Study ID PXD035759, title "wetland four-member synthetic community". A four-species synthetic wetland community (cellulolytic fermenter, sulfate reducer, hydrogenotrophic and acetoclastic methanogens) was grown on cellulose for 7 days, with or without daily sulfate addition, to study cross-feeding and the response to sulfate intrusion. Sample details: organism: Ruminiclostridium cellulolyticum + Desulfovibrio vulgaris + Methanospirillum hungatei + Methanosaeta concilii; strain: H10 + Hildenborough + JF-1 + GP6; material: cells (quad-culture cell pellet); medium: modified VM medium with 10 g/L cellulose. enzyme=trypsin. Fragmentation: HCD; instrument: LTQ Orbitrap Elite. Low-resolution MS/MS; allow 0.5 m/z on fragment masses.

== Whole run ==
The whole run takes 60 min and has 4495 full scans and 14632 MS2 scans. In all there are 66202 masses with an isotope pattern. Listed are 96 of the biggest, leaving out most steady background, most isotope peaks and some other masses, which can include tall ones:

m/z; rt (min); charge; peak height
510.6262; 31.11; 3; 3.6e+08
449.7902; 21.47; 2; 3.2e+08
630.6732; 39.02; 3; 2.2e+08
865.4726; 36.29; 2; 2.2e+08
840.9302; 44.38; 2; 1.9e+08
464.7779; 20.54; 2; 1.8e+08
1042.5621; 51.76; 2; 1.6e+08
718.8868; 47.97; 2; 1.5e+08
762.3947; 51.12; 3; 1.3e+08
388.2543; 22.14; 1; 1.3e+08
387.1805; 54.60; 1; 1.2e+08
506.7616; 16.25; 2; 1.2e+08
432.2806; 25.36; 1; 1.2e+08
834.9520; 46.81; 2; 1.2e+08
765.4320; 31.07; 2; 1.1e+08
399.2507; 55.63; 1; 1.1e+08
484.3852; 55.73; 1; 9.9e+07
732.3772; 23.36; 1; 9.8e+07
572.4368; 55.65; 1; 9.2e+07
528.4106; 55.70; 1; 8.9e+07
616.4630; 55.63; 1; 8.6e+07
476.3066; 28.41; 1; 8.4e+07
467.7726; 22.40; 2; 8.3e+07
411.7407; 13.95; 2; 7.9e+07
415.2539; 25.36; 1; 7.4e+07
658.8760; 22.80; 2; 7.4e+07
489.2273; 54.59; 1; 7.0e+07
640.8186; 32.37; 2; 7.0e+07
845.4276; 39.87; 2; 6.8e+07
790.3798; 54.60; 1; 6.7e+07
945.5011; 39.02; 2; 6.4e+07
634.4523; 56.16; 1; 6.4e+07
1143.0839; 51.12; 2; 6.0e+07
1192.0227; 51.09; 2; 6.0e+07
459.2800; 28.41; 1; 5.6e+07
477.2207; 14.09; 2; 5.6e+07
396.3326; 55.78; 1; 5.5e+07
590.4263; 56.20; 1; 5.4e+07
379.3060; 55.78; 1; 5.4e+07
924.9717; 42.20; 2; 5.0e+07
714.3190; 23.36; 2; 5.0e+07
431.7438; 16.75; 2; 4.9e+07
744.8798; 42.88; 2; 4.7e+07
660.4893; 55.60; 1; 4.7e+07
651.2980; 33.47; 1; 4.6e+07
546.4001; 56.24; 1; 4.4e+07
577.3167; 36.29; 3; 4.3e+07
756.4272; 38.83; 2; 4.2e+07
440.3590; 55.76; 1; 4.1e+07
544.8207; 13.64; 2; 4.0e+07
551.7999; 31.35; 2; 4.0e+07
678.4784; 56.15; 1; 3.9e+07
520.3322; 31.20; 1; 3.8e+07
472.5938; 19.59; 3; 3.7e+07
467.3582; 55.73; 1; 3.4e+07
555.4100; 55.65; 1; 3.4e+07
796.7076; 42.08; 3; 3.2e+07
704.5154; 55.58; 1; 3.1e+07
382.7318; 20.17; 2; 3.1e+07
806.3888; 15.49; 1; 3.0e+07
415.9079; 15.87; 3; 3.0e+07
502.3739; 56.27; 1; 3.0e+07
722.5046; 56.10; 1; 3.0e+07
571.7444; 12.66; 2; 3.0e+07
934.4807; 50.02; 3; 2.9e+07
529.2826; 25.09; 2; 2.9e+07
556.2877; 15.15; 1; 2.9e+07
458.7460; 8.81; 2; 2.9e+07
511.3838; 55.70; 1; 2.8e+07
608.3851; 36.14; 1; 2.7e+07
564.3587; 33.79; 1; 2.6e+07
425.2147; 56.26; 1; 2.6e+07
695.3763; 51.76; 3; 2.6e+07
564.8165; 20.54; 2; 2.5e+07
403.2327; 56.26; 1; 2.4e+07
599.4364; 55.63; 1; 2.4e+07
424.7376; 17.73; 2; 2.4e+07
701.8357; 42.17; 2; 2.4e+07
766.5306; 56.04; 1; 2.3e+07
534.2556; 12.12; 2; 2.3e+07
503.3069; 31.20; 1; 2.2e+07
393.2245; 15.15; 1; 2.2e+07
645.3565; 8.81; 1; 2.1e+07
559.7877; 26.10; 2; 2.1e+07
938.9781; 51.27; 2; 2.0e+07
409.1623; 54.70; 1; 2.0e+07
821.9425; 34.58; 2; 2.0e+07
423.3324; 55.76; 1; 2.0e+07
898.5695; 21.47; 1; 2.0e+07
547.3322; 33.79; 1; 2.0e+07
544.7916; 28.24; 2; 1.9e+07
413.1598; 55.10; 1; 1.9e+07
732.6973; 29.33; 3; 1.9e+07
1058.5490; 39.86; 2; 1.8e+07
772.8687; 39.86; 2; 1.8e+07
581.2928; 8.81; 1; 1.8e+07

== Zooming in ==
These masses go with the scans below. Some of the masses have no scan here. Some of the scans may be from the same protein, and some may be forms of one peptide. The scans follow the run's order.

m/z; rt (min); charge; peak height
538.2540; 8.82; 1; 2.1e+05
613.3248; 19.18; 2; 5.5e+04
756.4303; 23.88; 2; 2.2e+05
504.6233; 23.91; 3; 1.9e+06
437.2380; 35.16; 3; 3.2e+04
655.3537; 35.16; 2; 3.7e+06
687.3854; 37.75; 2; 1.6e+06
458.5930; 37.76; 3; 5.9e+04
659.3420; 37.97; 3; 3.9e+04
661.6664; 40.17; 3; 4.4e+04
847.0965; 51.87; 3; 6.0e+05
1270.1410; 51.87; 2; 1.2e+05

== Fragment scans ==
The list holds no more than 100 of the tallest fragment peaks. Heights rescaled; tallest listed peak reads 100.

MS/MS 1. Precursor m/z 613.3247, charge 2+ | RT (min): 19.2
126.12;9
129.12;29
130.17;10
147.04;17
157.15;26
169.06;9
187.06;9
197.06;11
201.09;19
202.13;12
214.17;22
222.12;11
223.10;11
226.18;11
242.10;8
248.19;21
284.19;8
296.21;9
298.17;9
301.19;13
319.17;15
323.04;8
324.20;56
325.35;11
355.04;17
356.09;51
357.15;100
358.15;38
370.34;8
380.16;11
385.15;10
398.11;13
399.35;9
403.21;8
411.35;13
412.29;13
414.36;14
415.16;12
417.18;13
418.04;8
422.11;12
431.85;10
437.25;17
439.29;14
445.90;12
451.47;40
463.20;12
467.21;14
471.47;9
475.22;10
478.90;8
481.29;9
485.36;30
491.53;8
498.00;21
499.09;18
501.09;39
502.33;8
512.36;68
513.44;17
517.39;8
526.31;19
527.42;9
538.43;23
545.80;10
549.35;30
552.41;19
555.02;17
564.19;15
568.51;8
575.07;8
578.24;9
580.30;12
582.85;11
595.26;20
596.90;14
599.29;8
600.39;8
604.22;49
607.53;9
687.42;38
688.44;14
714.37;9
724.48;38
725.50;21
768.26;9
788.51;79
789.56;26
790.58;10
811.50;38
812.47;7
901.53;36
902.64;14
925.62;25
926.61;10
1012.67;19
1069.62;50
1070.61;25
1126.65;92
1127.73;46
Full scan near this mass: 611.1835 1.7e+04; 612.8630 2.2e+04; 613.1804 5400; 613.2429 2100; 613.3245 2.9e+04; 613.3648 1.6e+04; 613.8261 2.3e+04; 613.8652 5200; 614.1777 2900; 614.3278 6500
Ranked matches:
* VGGSNSLVTYTK (99%)
Interpreted peaks:
129.12: a2 or y1-H2O
147.04: y1
157.15: b2
214.17: b3
248.19: y2
284.19: b4-NH3
301.19: b4
411.35: y3
502.33: b6
512.36: y4
513.44: y4 isotope
604.22: p-H2O++
714.37: b8
724.48: y6
725.50: y6 isotope
811.50: y7
812.47: y7 isotope
925.62: y8
926.61: y8 isotope
1012.67: y9
1069.62: y10
1070.61: y10 isotope
1126.65: y11
1127.73: y11 isotope

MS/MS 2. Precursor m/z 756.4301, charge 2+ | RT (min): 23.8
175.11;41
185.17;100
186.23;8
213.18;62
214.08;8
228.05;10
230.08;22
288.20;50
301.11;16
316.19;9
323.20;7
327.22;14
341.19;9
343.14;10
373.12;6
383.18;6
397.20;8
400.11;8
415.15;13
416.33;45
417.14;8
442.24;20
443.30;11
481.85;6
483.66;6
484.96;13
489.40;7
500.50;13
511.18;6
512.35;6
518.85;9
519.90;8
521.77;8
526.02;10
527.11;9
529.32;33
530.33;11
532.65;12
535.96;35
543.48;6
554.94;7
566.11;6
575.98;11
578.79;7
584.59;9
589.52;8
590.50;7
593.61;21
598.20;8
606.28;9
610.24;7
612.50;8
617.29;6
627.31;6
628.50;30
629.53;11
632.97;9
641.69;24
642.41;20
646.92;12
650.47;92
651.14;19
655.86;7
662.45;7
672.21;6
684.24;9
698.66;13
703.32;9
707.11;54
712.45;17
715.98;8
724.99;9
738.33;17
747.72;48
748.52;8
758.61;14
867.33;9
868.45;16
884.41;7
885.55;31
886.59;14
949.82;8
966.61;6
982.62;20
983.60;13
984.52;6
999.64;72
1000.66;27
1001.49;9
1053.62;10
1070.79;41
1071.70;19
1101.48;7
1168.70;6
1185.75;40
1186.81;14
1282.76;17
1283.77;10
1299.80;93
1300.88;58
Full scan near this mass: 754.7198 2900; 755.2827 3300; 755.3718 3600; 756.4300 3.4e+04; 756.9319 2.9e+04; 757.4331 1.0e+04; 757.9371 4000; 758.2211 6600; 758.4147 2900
Ranked matches:
* VINDANQEVIKIR (99%)
Interpreted peaks:
175.11: y1
185.17: a2
213.18: b2
288.20: y2
327.22: b3
416.33: y3
417.14: y3 isotope
442.24: b4
500.50: y8++
512.35: y4-NH3
529.32: y4
530.33: y4 isotope
535.96: y9++
593.61: y10++
610.24: b6-NH3
627.31: b6
628.50: y5
629.53: y5 isotope
650.47: y11++
707.11: y12++
738.33: b7-NH3
747.72: p-H2O++
867.33: b8-NH3
884.41: b8
885.55: y7
886.59: y7 isotope
966.61: b9-NH3
982.62: y8-NH3
999.64: y8
1000.66: y8 isotope
1053.62: y9-NH3
1070.79: y9
1071.70: y9 isotope
1168.70: y10-NH3
1185.75: y10
1186.81: y10 isotope
1299.80: y11
1300.88: y11 isotope

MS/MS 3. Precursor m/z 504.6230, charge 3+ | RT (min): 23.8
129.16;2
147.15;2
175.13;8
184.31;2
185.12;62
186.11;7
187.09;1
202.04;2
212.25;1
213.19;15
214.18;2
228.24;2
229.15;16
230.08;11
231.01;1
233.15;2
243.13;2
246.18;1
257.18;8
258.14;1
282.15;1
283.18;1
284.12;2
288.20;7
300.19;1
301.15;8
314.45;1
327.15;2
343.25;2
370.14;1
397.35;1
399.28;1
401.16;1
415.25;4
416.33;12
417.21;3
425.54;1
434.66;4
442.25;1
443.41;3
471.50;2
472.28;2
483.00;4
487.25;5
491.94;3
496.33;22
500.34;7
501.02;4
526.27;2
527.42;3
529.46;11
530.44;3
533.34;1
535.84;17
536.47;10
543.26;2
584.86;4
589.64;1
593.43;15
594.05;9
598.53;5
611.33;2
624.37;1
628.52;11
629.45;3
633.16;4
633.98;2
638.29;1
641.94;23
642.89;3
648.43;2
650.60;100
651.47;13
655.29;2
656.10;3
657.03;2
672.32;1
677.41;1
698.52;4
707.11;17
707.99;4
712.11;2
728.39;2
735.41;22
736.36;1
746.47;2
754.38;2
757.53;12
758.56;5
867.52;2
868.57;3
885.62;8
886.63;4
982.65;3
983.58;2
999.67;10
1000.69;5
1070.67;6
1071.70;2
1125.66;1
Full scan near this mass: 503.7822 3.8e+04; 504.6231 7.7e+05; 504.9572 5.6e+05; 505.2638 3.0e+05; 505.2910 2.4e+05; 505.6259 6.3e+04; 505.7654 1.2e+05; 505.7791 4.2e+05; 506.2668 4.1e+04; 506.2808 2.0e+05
Same neutral mass as scan 2, in a different charge state and at about the same time. The peaks in common include scan 2's y7, y8, y8++, y9, y9++, y10++, y11++ and y12++.
Ranked matches:
* VINDANQEVIKIR (99%)
Interpreted peaks:
175.13: y1
185.12: a2
213.19: b2
257.18: b5++
288.20: y2
416.33: y3
417.21: y3 isotope
443.41: y7++
496.33: b5-NH3
500.34: y8++
529.46: y4
530.44: y4 isotope
535.84: y9++
593.43: y10++
628.52: y5
629.45: y5 isotope
650.60: y11++
707.11: y12++
757.53: y6
758.56: y6 isotope
868.57: y7-NH3
885.62: y7
886.63: y7 isotope
982.65: y8-NH3
999.67: y8
1000.69: y8 isotope
1070.67: y9
1071.70: y9 isotope

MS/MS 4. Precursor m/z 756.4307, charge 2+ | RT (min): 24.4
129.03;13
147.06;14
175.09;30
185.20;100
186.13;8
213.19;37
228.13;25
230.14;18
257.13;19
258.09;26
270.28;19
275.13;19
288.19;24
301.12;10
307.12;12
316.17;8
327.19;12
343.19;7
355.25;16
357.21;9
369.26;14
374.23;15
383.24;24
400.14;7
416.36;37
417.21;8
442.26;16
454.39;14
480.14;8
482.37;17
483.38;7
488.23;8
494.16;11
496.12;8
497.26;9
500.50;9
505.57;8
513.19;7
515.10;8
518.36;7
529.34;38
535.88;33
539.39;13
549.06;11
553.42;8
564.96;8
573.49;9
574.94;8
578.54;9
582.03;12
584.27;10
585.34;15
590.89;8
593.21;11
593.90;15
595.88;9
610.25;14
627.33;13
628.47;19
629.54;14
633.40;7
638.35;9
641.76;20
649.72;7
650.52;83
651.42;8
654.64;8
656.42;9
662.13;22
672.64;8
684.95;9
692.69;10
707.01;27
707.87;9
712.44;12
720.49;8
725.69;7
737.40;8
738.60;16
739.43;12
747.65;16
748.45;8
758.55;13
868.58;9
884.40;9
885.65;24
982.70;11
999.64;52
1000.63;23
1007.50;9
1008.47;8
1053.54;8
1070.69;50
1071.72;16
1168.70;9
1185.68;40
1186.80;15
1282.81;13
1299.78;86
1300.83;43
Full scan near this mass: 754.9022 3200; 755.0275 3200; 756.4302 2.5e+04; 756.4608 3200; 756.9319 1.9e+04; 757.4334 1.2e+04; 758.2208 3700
Same neutral mass as scan 3, in a different charge state. The peaks in common include scan 3's y5, y7, y8, y8++, y9, y9++, y11++ and y12++.
Ranked matches:
* VINDANQEVIKIR (99%)
Interpreted peaks:
175.09: y1
185.20: a2
213.19: b2
270.28: y2-H2O
288.19: y2
327.19: b3
416.36: y3
417.21: y3 isotope
442.26: b4
500.50: y8++
513.19: b5
529.34: y4
535.88: y9++
627.33: b6
628.47: y5
650.52: y11++
707.01: y12++
737.40: b7-H2O
747.65: p-H2O++
868.58: y7-NH3
884.40: b8
885.65: y7
999.64: y8
1000.63: y8 isotope
1070.69: y9
1071.72: y9 isotope
1168.70: y10-NH3
1185.68: y10
1186.80: y10 isotope
1299.78: y11
1300.83: y11 isotope

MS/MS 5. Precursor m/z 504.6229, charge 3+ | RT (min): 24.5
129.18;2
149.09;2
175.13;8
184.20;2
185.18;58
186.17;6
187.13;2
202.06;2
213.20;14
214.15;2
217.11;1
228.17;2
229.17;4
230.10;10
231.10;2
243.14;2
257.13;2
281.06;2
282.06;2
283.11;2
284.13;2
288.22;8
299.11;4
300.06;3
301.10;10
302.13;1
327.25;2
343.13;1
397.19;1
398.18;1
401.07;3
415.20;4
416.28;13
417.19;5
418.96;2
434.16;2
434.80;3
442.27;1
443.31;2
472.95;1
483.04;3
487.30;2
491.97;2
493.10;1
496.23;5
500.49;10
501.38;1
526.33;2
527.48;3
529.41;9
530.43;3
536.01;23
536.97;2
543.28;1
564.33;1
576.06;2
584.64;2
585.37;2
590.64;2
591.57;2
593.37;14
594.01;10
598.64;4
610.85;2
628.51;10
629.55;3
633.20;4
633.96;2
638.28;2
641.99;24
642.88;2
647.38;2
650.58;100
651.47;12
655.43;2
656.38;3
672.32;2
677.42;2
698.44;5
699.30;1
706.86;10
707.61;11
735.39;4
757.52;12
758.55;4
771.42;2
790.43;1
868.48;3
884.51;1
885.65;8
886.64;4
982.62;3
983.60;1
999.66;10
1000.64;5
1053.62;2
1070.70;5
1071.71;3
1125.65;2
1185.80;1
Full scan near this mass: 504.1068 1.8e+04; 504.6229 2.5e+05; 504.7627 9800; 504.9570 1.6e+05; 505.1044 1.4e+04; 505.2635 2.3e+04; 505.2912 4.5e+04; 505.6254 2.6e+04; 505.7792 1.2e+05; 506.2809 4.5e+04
Same neutral mass as scan 4, in a different charge state and at about the same time. Shared peaks include scan 4's y5, y7, y8, y8++, y9, y9++, y11++ and y12++.
Ranked matches:
* VINDANQEVIKIR (99%)
Interpreted peaks:
175.13: y1
185.18: a2
213.20: b2
288.22: y2
416.28: y3
417.19: y3 isotope
496.23: b5-NH3
500.49: y8++
529.41: y4
530.43: y4 isotope
536.01: y9++
593.37: y10++
628.51: y5
629.55: y5 isotope
650.58: y11++
706.86: y12++
757.52: y6
758.55: y6 isotope
885.65: y7
886.64: y7 isotope
982.62: y8-NH3
999.66: y8
1000.64: y8 isotope
1070.70: y9
1071.71: y9 isotope

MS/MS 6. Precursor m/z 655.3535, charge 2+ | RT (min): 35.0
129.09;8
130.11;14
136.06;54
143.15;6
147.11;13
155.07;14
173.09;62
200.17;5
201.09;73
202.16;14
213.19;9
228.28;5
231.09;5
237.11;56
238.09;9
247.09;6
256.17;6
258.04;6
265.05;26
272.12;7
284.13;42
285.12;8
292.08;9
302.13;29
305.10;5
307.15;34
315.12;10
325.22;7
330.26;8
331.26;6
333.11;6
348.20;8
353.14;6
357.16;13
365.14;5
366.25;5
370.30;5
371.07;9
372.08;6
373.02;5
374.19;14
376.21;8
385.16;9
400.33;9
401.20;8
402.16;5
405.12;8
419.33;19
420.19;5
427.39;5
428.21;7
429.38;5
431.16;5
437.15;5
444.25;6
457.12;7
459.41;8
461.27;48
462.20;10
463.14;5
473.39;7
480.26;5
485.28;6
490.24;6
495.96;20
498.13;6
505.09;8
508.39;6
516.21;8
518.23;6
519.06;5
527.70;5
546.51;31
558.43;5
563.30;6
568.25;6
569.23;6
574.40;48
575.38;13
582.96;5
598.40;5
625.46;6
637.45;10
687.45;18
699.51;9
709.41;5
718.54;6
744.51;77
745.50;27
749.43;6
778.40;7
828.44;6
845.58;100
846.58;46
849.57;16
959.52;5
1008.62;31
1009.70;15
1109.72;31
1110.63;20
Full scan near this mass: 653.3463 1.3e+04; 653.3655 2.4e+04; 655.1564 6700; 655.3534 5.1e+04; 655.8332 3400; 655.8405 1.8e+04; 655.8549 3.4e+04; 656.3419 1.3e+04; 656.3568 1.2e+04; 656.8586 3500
Ranked matches:
* AETYTGIISNIK (99%)
Interpreted peaks:
129.09: y1-H2O
130.11: y1-NH3
136.06: imm. Y
147.11: y1
173.09: a2
201.09: b2
284.13: b3-H2O
302.13: b3
357.16: y3-NH3
374.19: y3
437.15: a4
444.25: y4-NH3
461.27: y4
462.20: y4 isotope
495.96: y9-H2O++
574.40: y5
575.38: y5 isotope
687.45: y6
744.51: y7
745.50: y7 isotope
845.58: y8
846.58: y8 isotope
849.57: b8
1008.62: y9
1009.70: y9 isotope
1109.72: y10
1110.63: y10 isotope

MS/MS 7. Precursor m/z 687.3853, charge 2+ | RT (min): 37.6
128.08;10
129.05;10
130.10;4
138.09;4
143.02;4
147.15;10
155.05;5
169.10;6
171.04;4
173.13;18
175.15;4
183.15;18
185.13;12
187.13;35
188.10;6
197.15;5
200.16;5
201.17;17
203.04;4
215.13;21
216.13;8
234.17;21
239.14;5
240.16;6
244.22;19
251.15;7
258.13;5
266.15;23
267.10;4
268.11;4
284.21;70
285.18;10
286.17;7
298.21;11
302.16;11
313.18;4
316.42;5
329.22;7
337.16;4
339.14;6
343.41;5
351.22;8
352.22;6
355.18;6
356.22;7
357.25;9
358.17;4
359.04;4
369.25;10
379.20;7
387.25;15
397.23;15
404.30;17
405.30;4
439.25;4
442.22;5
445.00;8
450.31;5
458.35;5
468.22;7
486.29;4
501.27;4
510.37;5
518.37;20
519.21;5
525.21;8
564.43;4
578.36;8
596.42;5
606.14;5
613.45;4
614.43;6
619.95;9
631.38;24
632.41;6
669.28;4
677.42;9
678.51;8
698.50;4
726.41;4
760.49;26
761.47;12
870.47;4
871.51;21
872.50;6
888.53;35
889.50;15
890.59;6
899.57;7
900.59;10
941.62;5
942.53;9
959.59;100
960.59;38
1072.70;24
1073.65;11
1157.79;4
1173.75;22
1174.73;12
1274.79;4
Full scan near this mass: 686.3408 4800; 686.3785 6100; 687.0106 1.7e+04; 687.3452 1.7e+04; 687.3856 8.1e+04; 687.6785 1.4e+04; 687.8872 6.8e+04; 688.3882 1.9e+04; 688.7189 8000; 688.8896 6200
Ranked matches:
* VTTIAQEINGLSK (99%)
Interpreted peaks:
147.15: y1
173.13: a2
183.15: b2-H2O
201.17: b2
234.17: y2
284.21: b3-H2O
302.16: b3
329.22: y3-H2O
387.25: y4-NH3 or a4
397.23: b4-H2O
404.30: y4
405.30: y4 isotope
458.35: a5
486.29: b5
501.27: y5-NH3
518.37: y5
519.21: y5 isotope
578.36: y11-H2O++
596.42: b6-H2O
613.45: y6-H2O
631.38: y6
632.41: y6 isotope
726.41: b7-NH3
760.49: y7
761.47: y7 isotope
870.47: y8-H2O
871.51: y8-NH3
872.50: y8-NH3 isotope
888.53: y8
889.50: y8 isotope
941.62: y9-H2O
942.53: y9-NH3
959.59: y9
960.59: y9 isotope
1072.70: y10
1073.65: y10 isotope
1173.75: y11
1174.73: y11 isotope
1274.79: y12

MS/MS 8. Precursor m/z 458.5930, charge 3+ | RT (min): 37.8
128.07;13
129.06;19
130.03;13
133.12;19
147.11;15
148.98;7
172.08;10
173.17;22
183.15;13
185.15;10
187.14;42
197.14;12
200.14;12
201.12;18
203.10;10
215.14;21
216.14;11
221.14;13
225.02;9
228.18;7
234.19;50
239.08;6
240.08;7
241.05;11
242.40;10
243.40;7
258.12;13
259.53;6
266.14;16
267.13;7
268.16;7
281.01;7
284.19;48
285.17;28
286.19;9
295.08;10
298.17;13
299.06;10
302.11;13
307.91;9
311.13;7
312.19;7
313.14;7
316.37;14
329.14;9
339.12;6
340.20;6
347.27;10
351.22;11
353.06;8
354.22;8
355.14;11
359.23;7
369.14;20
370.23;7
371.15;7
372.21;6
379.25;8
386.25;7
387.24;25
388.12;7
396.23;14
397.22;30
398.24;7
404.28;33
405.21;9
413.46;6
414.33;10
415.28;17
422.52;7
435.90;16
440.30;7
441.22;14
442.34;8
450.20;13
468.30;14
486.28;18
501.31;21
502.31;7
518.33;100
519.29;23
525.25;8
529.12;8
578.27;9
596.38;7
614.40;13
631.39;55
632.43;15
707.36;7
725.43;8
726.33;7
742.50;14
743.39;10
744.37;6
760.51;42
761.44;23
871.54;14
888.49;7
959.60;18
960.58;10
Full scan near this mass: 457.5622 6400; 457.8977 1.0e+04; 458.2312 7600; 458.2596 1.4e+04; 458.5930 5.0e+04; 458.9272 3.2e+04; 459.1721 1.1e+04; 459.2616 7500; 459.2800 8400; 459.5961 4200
The same neutral mass as scan 7, at another charge and at about the same time. The peaks in common include that scan's y1, y2, y4, y5, y6, y7, y8 and y9.
Ranked matches:
* VTTIAQEINGLSK (99%)
Interpreted peaks:
147.11: y1
173.17: a2
183.15: b2-H2O
201.12: b2
234.19: y2
284.19: b3-H2O
302.11: b3
316.37: y6++
347.27: y3
386.25: y4-H2O
387.24: y4-NH3 or a4
404.28: y4
405.21: y4 isotope
415.28: b4
468.30: b5-H2O
486.28: b5
501.31: y5-NH3
502.31: y5-NH3 isotope
518.33: y5
519.29: y5 isotope
596.38: b6-H2O
614.40: b6 or b12++
631.39: y6
632.43: y6 isotope
725.43: b7-H2O
760.51: y7
761.44: y7 isotope
888.49: y8
959.60: y9
960.58: y9 isotope

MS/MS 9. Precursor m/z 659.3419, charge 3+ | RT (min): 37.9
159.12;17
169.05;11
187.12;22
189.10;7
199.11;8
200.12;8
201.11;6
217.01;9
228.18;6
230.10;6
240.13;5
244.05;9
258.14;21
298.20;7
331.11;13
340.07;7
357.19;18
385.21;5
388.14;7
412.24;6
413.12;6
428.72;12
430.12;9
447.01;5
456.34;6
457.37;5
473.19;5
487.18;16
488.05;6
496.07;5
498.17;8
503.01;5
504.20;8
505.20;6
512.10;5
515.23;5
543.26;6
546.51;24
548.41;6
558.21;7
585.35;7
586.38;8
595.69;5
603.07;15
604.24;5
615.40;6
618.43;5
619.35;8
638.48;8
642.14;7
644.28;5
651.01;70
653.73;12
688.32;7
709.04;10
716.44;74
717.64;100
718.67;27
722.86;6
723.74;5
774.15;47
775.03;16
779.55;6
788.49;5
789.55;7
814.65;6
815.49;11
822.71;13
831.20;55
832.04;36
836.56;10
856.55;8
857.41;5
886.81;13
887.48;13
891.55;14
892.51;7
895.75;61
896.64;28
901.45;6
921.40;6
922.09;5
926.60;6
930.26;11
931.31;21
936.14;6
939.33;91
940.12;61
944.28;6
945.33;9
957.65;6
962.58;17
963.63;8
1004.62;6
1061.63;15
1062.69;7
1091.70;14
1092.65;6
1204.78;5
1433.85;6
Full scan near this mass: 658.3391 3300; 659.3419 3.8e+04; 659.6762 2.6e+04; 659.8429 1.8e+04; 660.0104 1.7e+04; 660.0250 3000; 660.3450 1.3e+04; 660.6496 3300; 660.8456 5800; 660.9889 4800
Ranked matches:
* VSENINDLSLSMREIQK (99%)
Interpreted peaks:
159.12: a2
169.05: b2-H2O
187.12: b2
258.14: y2-NH3
298.20: b3-H2O
412.24: b4-H2O
430.12: b4
487.18: b9++
503.01: y8++
546.51: y9++
603.07: y10++
653.73: p-H2O+++
717.64: y12++
774.15: y13++
831.20: y14++
891.55: y7
892.51: y7 isotope
895.75: y15++
930.26: y16-H2O++
939.33: y16++
1004.62: y8
1091.70: y9
1092.65: y9 isotope
1204.78: y10
1433.85: y12

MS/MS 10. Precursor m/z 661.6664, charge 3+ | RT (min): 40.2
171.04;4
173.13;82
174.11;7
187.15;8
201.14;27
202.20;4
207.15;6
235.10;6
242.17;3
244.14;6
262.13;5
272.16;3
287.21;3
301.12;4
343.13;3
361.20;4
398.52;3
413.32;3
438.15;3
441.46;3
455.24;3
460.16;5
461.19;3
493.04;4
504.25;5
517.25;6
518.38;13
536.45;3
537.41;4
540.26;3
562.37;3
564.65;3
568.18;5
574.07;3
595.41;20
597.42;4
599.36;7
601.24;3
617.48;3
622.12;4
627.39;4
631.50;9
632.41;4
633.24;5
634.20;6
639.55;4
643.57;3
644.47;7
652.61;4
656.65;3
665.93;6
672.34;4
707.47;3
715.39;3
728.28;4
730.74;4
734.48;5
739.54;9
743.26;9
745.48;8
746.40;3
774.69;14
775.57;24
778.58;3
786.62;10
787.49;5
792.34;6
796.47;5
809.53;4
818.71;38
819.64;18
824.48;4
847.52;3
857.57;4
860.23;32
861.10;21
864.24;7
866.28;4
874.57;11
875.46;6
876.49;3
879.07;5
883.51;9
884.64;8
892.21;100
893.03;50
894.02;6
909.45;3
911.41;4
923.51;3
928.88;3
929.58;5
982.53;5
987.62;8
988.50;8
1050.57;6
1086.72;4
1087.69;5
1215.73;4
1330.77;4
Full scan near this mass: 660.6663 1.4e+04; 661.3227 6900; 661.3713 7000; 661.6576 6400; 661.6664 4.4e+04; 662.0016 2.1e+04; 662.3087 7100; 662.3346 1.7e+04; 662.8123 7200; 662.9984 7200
Ranked matches:
* TVFSAM[+15.9949]DEVIENIGRTGK (99%)
Interpreted peaks:
173.13: a2
187.15: y2-NH3
201.14: b2
287.21: y3-H2O
518.38: y5
595.41: y16+++
631.50: y6
632.41: y6 isotope
665.93: y12++
739.54: y13++
745.48: y7
746.40: y7 isotope
774.69: y14++
818.71: y15++
874.57: y8
875.46: y8 isotope
892.21: y16++
987.62: y9
1086.72: y10
1215.73: y11
1330.77: y12

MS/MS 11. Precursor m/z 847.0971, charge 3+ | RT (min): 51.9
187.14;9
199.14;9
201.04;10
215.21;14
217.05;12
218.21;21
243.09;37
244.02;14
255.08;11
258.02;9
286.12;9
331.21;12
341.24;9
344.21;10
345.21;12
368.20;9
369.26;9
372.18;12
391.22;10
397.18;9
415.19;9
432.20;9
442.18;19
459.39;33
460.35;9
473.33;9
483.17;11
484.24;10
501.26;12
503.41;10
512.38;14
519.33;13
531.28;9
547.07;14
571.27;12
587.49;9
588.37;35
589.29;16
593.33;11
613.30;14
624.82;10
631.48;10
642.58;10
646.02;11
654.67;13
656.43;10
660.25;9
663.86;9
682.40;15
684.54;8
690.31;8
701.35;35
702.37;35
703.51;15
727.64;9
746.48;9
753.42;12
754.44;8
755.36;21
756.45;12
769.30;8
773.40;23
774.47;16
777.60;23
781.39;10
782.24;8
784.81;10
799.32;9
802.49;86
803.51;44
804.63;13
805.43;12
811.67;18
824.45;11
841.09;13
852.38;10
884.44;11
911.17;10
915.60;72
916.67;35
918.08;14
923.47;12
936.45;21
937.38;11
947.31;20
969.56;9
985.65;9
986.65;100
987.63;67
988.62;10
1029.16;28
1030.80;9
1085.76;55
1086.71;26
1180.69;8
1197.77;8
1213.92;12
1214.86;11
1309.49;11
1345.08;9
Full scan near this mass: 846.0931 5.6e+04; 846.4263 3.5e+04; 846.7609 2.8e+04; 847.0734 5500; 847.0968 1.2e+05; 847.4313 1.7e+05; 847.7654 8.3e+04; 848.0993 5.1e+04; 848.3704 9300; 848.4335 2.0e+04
Ranked matches:
* IETASEAAYSSSEQVALTIEQIAK (99%)
Interpreted peaks:
215.21: a2
218.21: y2
243.09: b2
331.21: y3
344.21: b3
415.19: b4
459.39: y4
460.35: y4 isotope
588.37: y5
589.29: y5 isotope
613.30: b6-H2O
663.86: b13++
701.35: y6
755.36: b8-H2O
756.45: b8-H2O isotope
773.40: b8
777.60: b15++
802.49: y7
803.51: y7 isotope
915.60: y8
916.67: y8 isotope
936.45: b9
937.38: b9 isotope
969.56: y9-NH3
986.65: y9
987.63: y9 isotope
1085.76: y10
1086.71: y10 isotope
1213.92: y23++ or y11

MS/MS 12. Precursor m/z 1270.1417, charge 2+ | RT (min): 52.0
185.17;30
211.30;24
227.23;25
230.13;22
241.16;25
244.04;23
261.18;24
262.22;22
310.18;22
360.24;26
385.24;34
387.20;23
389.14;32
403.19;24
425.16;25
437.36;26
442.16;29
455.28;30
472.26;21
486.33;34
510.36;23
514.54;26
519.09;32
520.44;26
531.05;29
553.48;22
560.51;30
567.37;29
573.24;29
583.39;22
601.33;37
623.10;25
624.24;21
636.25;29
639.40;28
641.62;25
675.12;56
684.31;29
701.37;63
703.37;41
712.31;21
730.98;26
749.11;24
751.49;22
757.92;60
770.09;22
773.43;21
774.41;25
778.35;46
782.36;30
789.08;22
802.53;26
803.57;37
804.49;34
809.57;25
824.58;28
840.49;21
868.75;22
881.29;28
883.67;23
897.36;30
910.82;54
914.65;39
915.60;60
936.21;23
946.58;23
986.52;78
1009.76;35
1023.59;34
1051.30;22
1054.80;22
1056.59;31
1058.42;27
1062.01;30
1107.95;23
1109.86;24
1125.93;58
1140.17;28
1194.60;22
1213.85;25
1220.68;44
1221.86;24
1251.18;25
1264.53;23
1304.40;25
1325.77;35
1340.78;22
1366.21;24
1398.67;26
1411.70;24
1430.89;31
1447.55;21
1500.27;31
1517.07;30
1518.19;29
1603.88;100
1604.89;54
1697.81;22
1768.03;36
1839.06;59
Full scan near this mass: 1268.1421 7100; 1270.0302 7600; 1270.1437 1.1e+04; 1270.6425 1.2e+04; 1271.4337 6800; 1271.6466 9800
The same neutral mass as scan 11, in a different charge state and at about the same time. The peaks in common include that scan's b8, y6, y7, y8 and y9.
Ranked matches:
* IETASEAAYSSSEQVALTIEQIAK (90%)
Interpreted peaks:
387.20: a4
684.31: b7-H2O
701.37: y6
773.43: b8
802.53: y7
915.60: y8
986.52: y9
1023.59: b10
1213.85: y11
1517.07: y14
1518.19: y14 isotope
1603.88: y15
1604.89: y15 isotope
1839.06: b18

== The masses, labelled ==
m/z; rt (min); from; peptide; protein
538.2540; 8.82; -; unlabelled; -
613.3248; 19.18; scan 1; VGGSNSLVTYTK; Methyl-accepting chemotaxis sensory transducer (B8I0W0)
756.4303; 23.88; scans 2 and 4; VINDANQEVIKIR; DivIVA family protein (B8I757)
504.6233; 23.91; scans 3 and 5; VINDANQEVIKIR; DivIVA family protein (B8I757)
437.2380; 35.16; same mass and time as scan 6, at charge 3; AETYTGIISNIK; Methyl-accepting chemotaxis sensory transducer (B8I0W0)
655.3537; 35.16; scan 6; AETYTGIISNIK; Methyl-accepting chemotaxis sensory transducer (B8I0W0)
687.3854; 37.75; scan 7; VTTIAQEINGLSK; Methyl-accepting chemotaxis sensory transducer (B8I0W0)
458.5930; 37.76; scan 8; VTTIAQEINGLSK; Methyl-accepting chemotaxis sensory transducer (B8I0W0)
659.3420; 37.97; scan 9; VSENINDLSLSMREIQK; Methyl-accepting chemotaxis sensory transducer (B8I0W0)
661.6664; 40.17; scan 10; TVFSAM[+15.9949]DEVIENIGRTGK; Methyl-accepting chemotaxis sensory transducer (B8I0W0)
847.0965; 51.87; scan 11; IETASEAAYSSSEQVALTIEQIAK; Methyl-accepting chemotaxis sensory transducer (B8I0W0)
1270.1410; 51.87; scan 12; IETASEAAYSSSEQVALTIEQIAK; Methyl-accepting chemotaxis sensory transducer (B8I0W0)

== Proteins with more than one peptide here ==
- Scans 1, 6, 7, 8, 9, 10, 11 and 12: 6 peptides of Methyl-accepting chemotaxis sensory transducer (Ccel_3226, B8I0W0). These scans cover residues 214-225, 315-326, 442-465, 498-510, 533-549 and 644-661 of its 732 residues.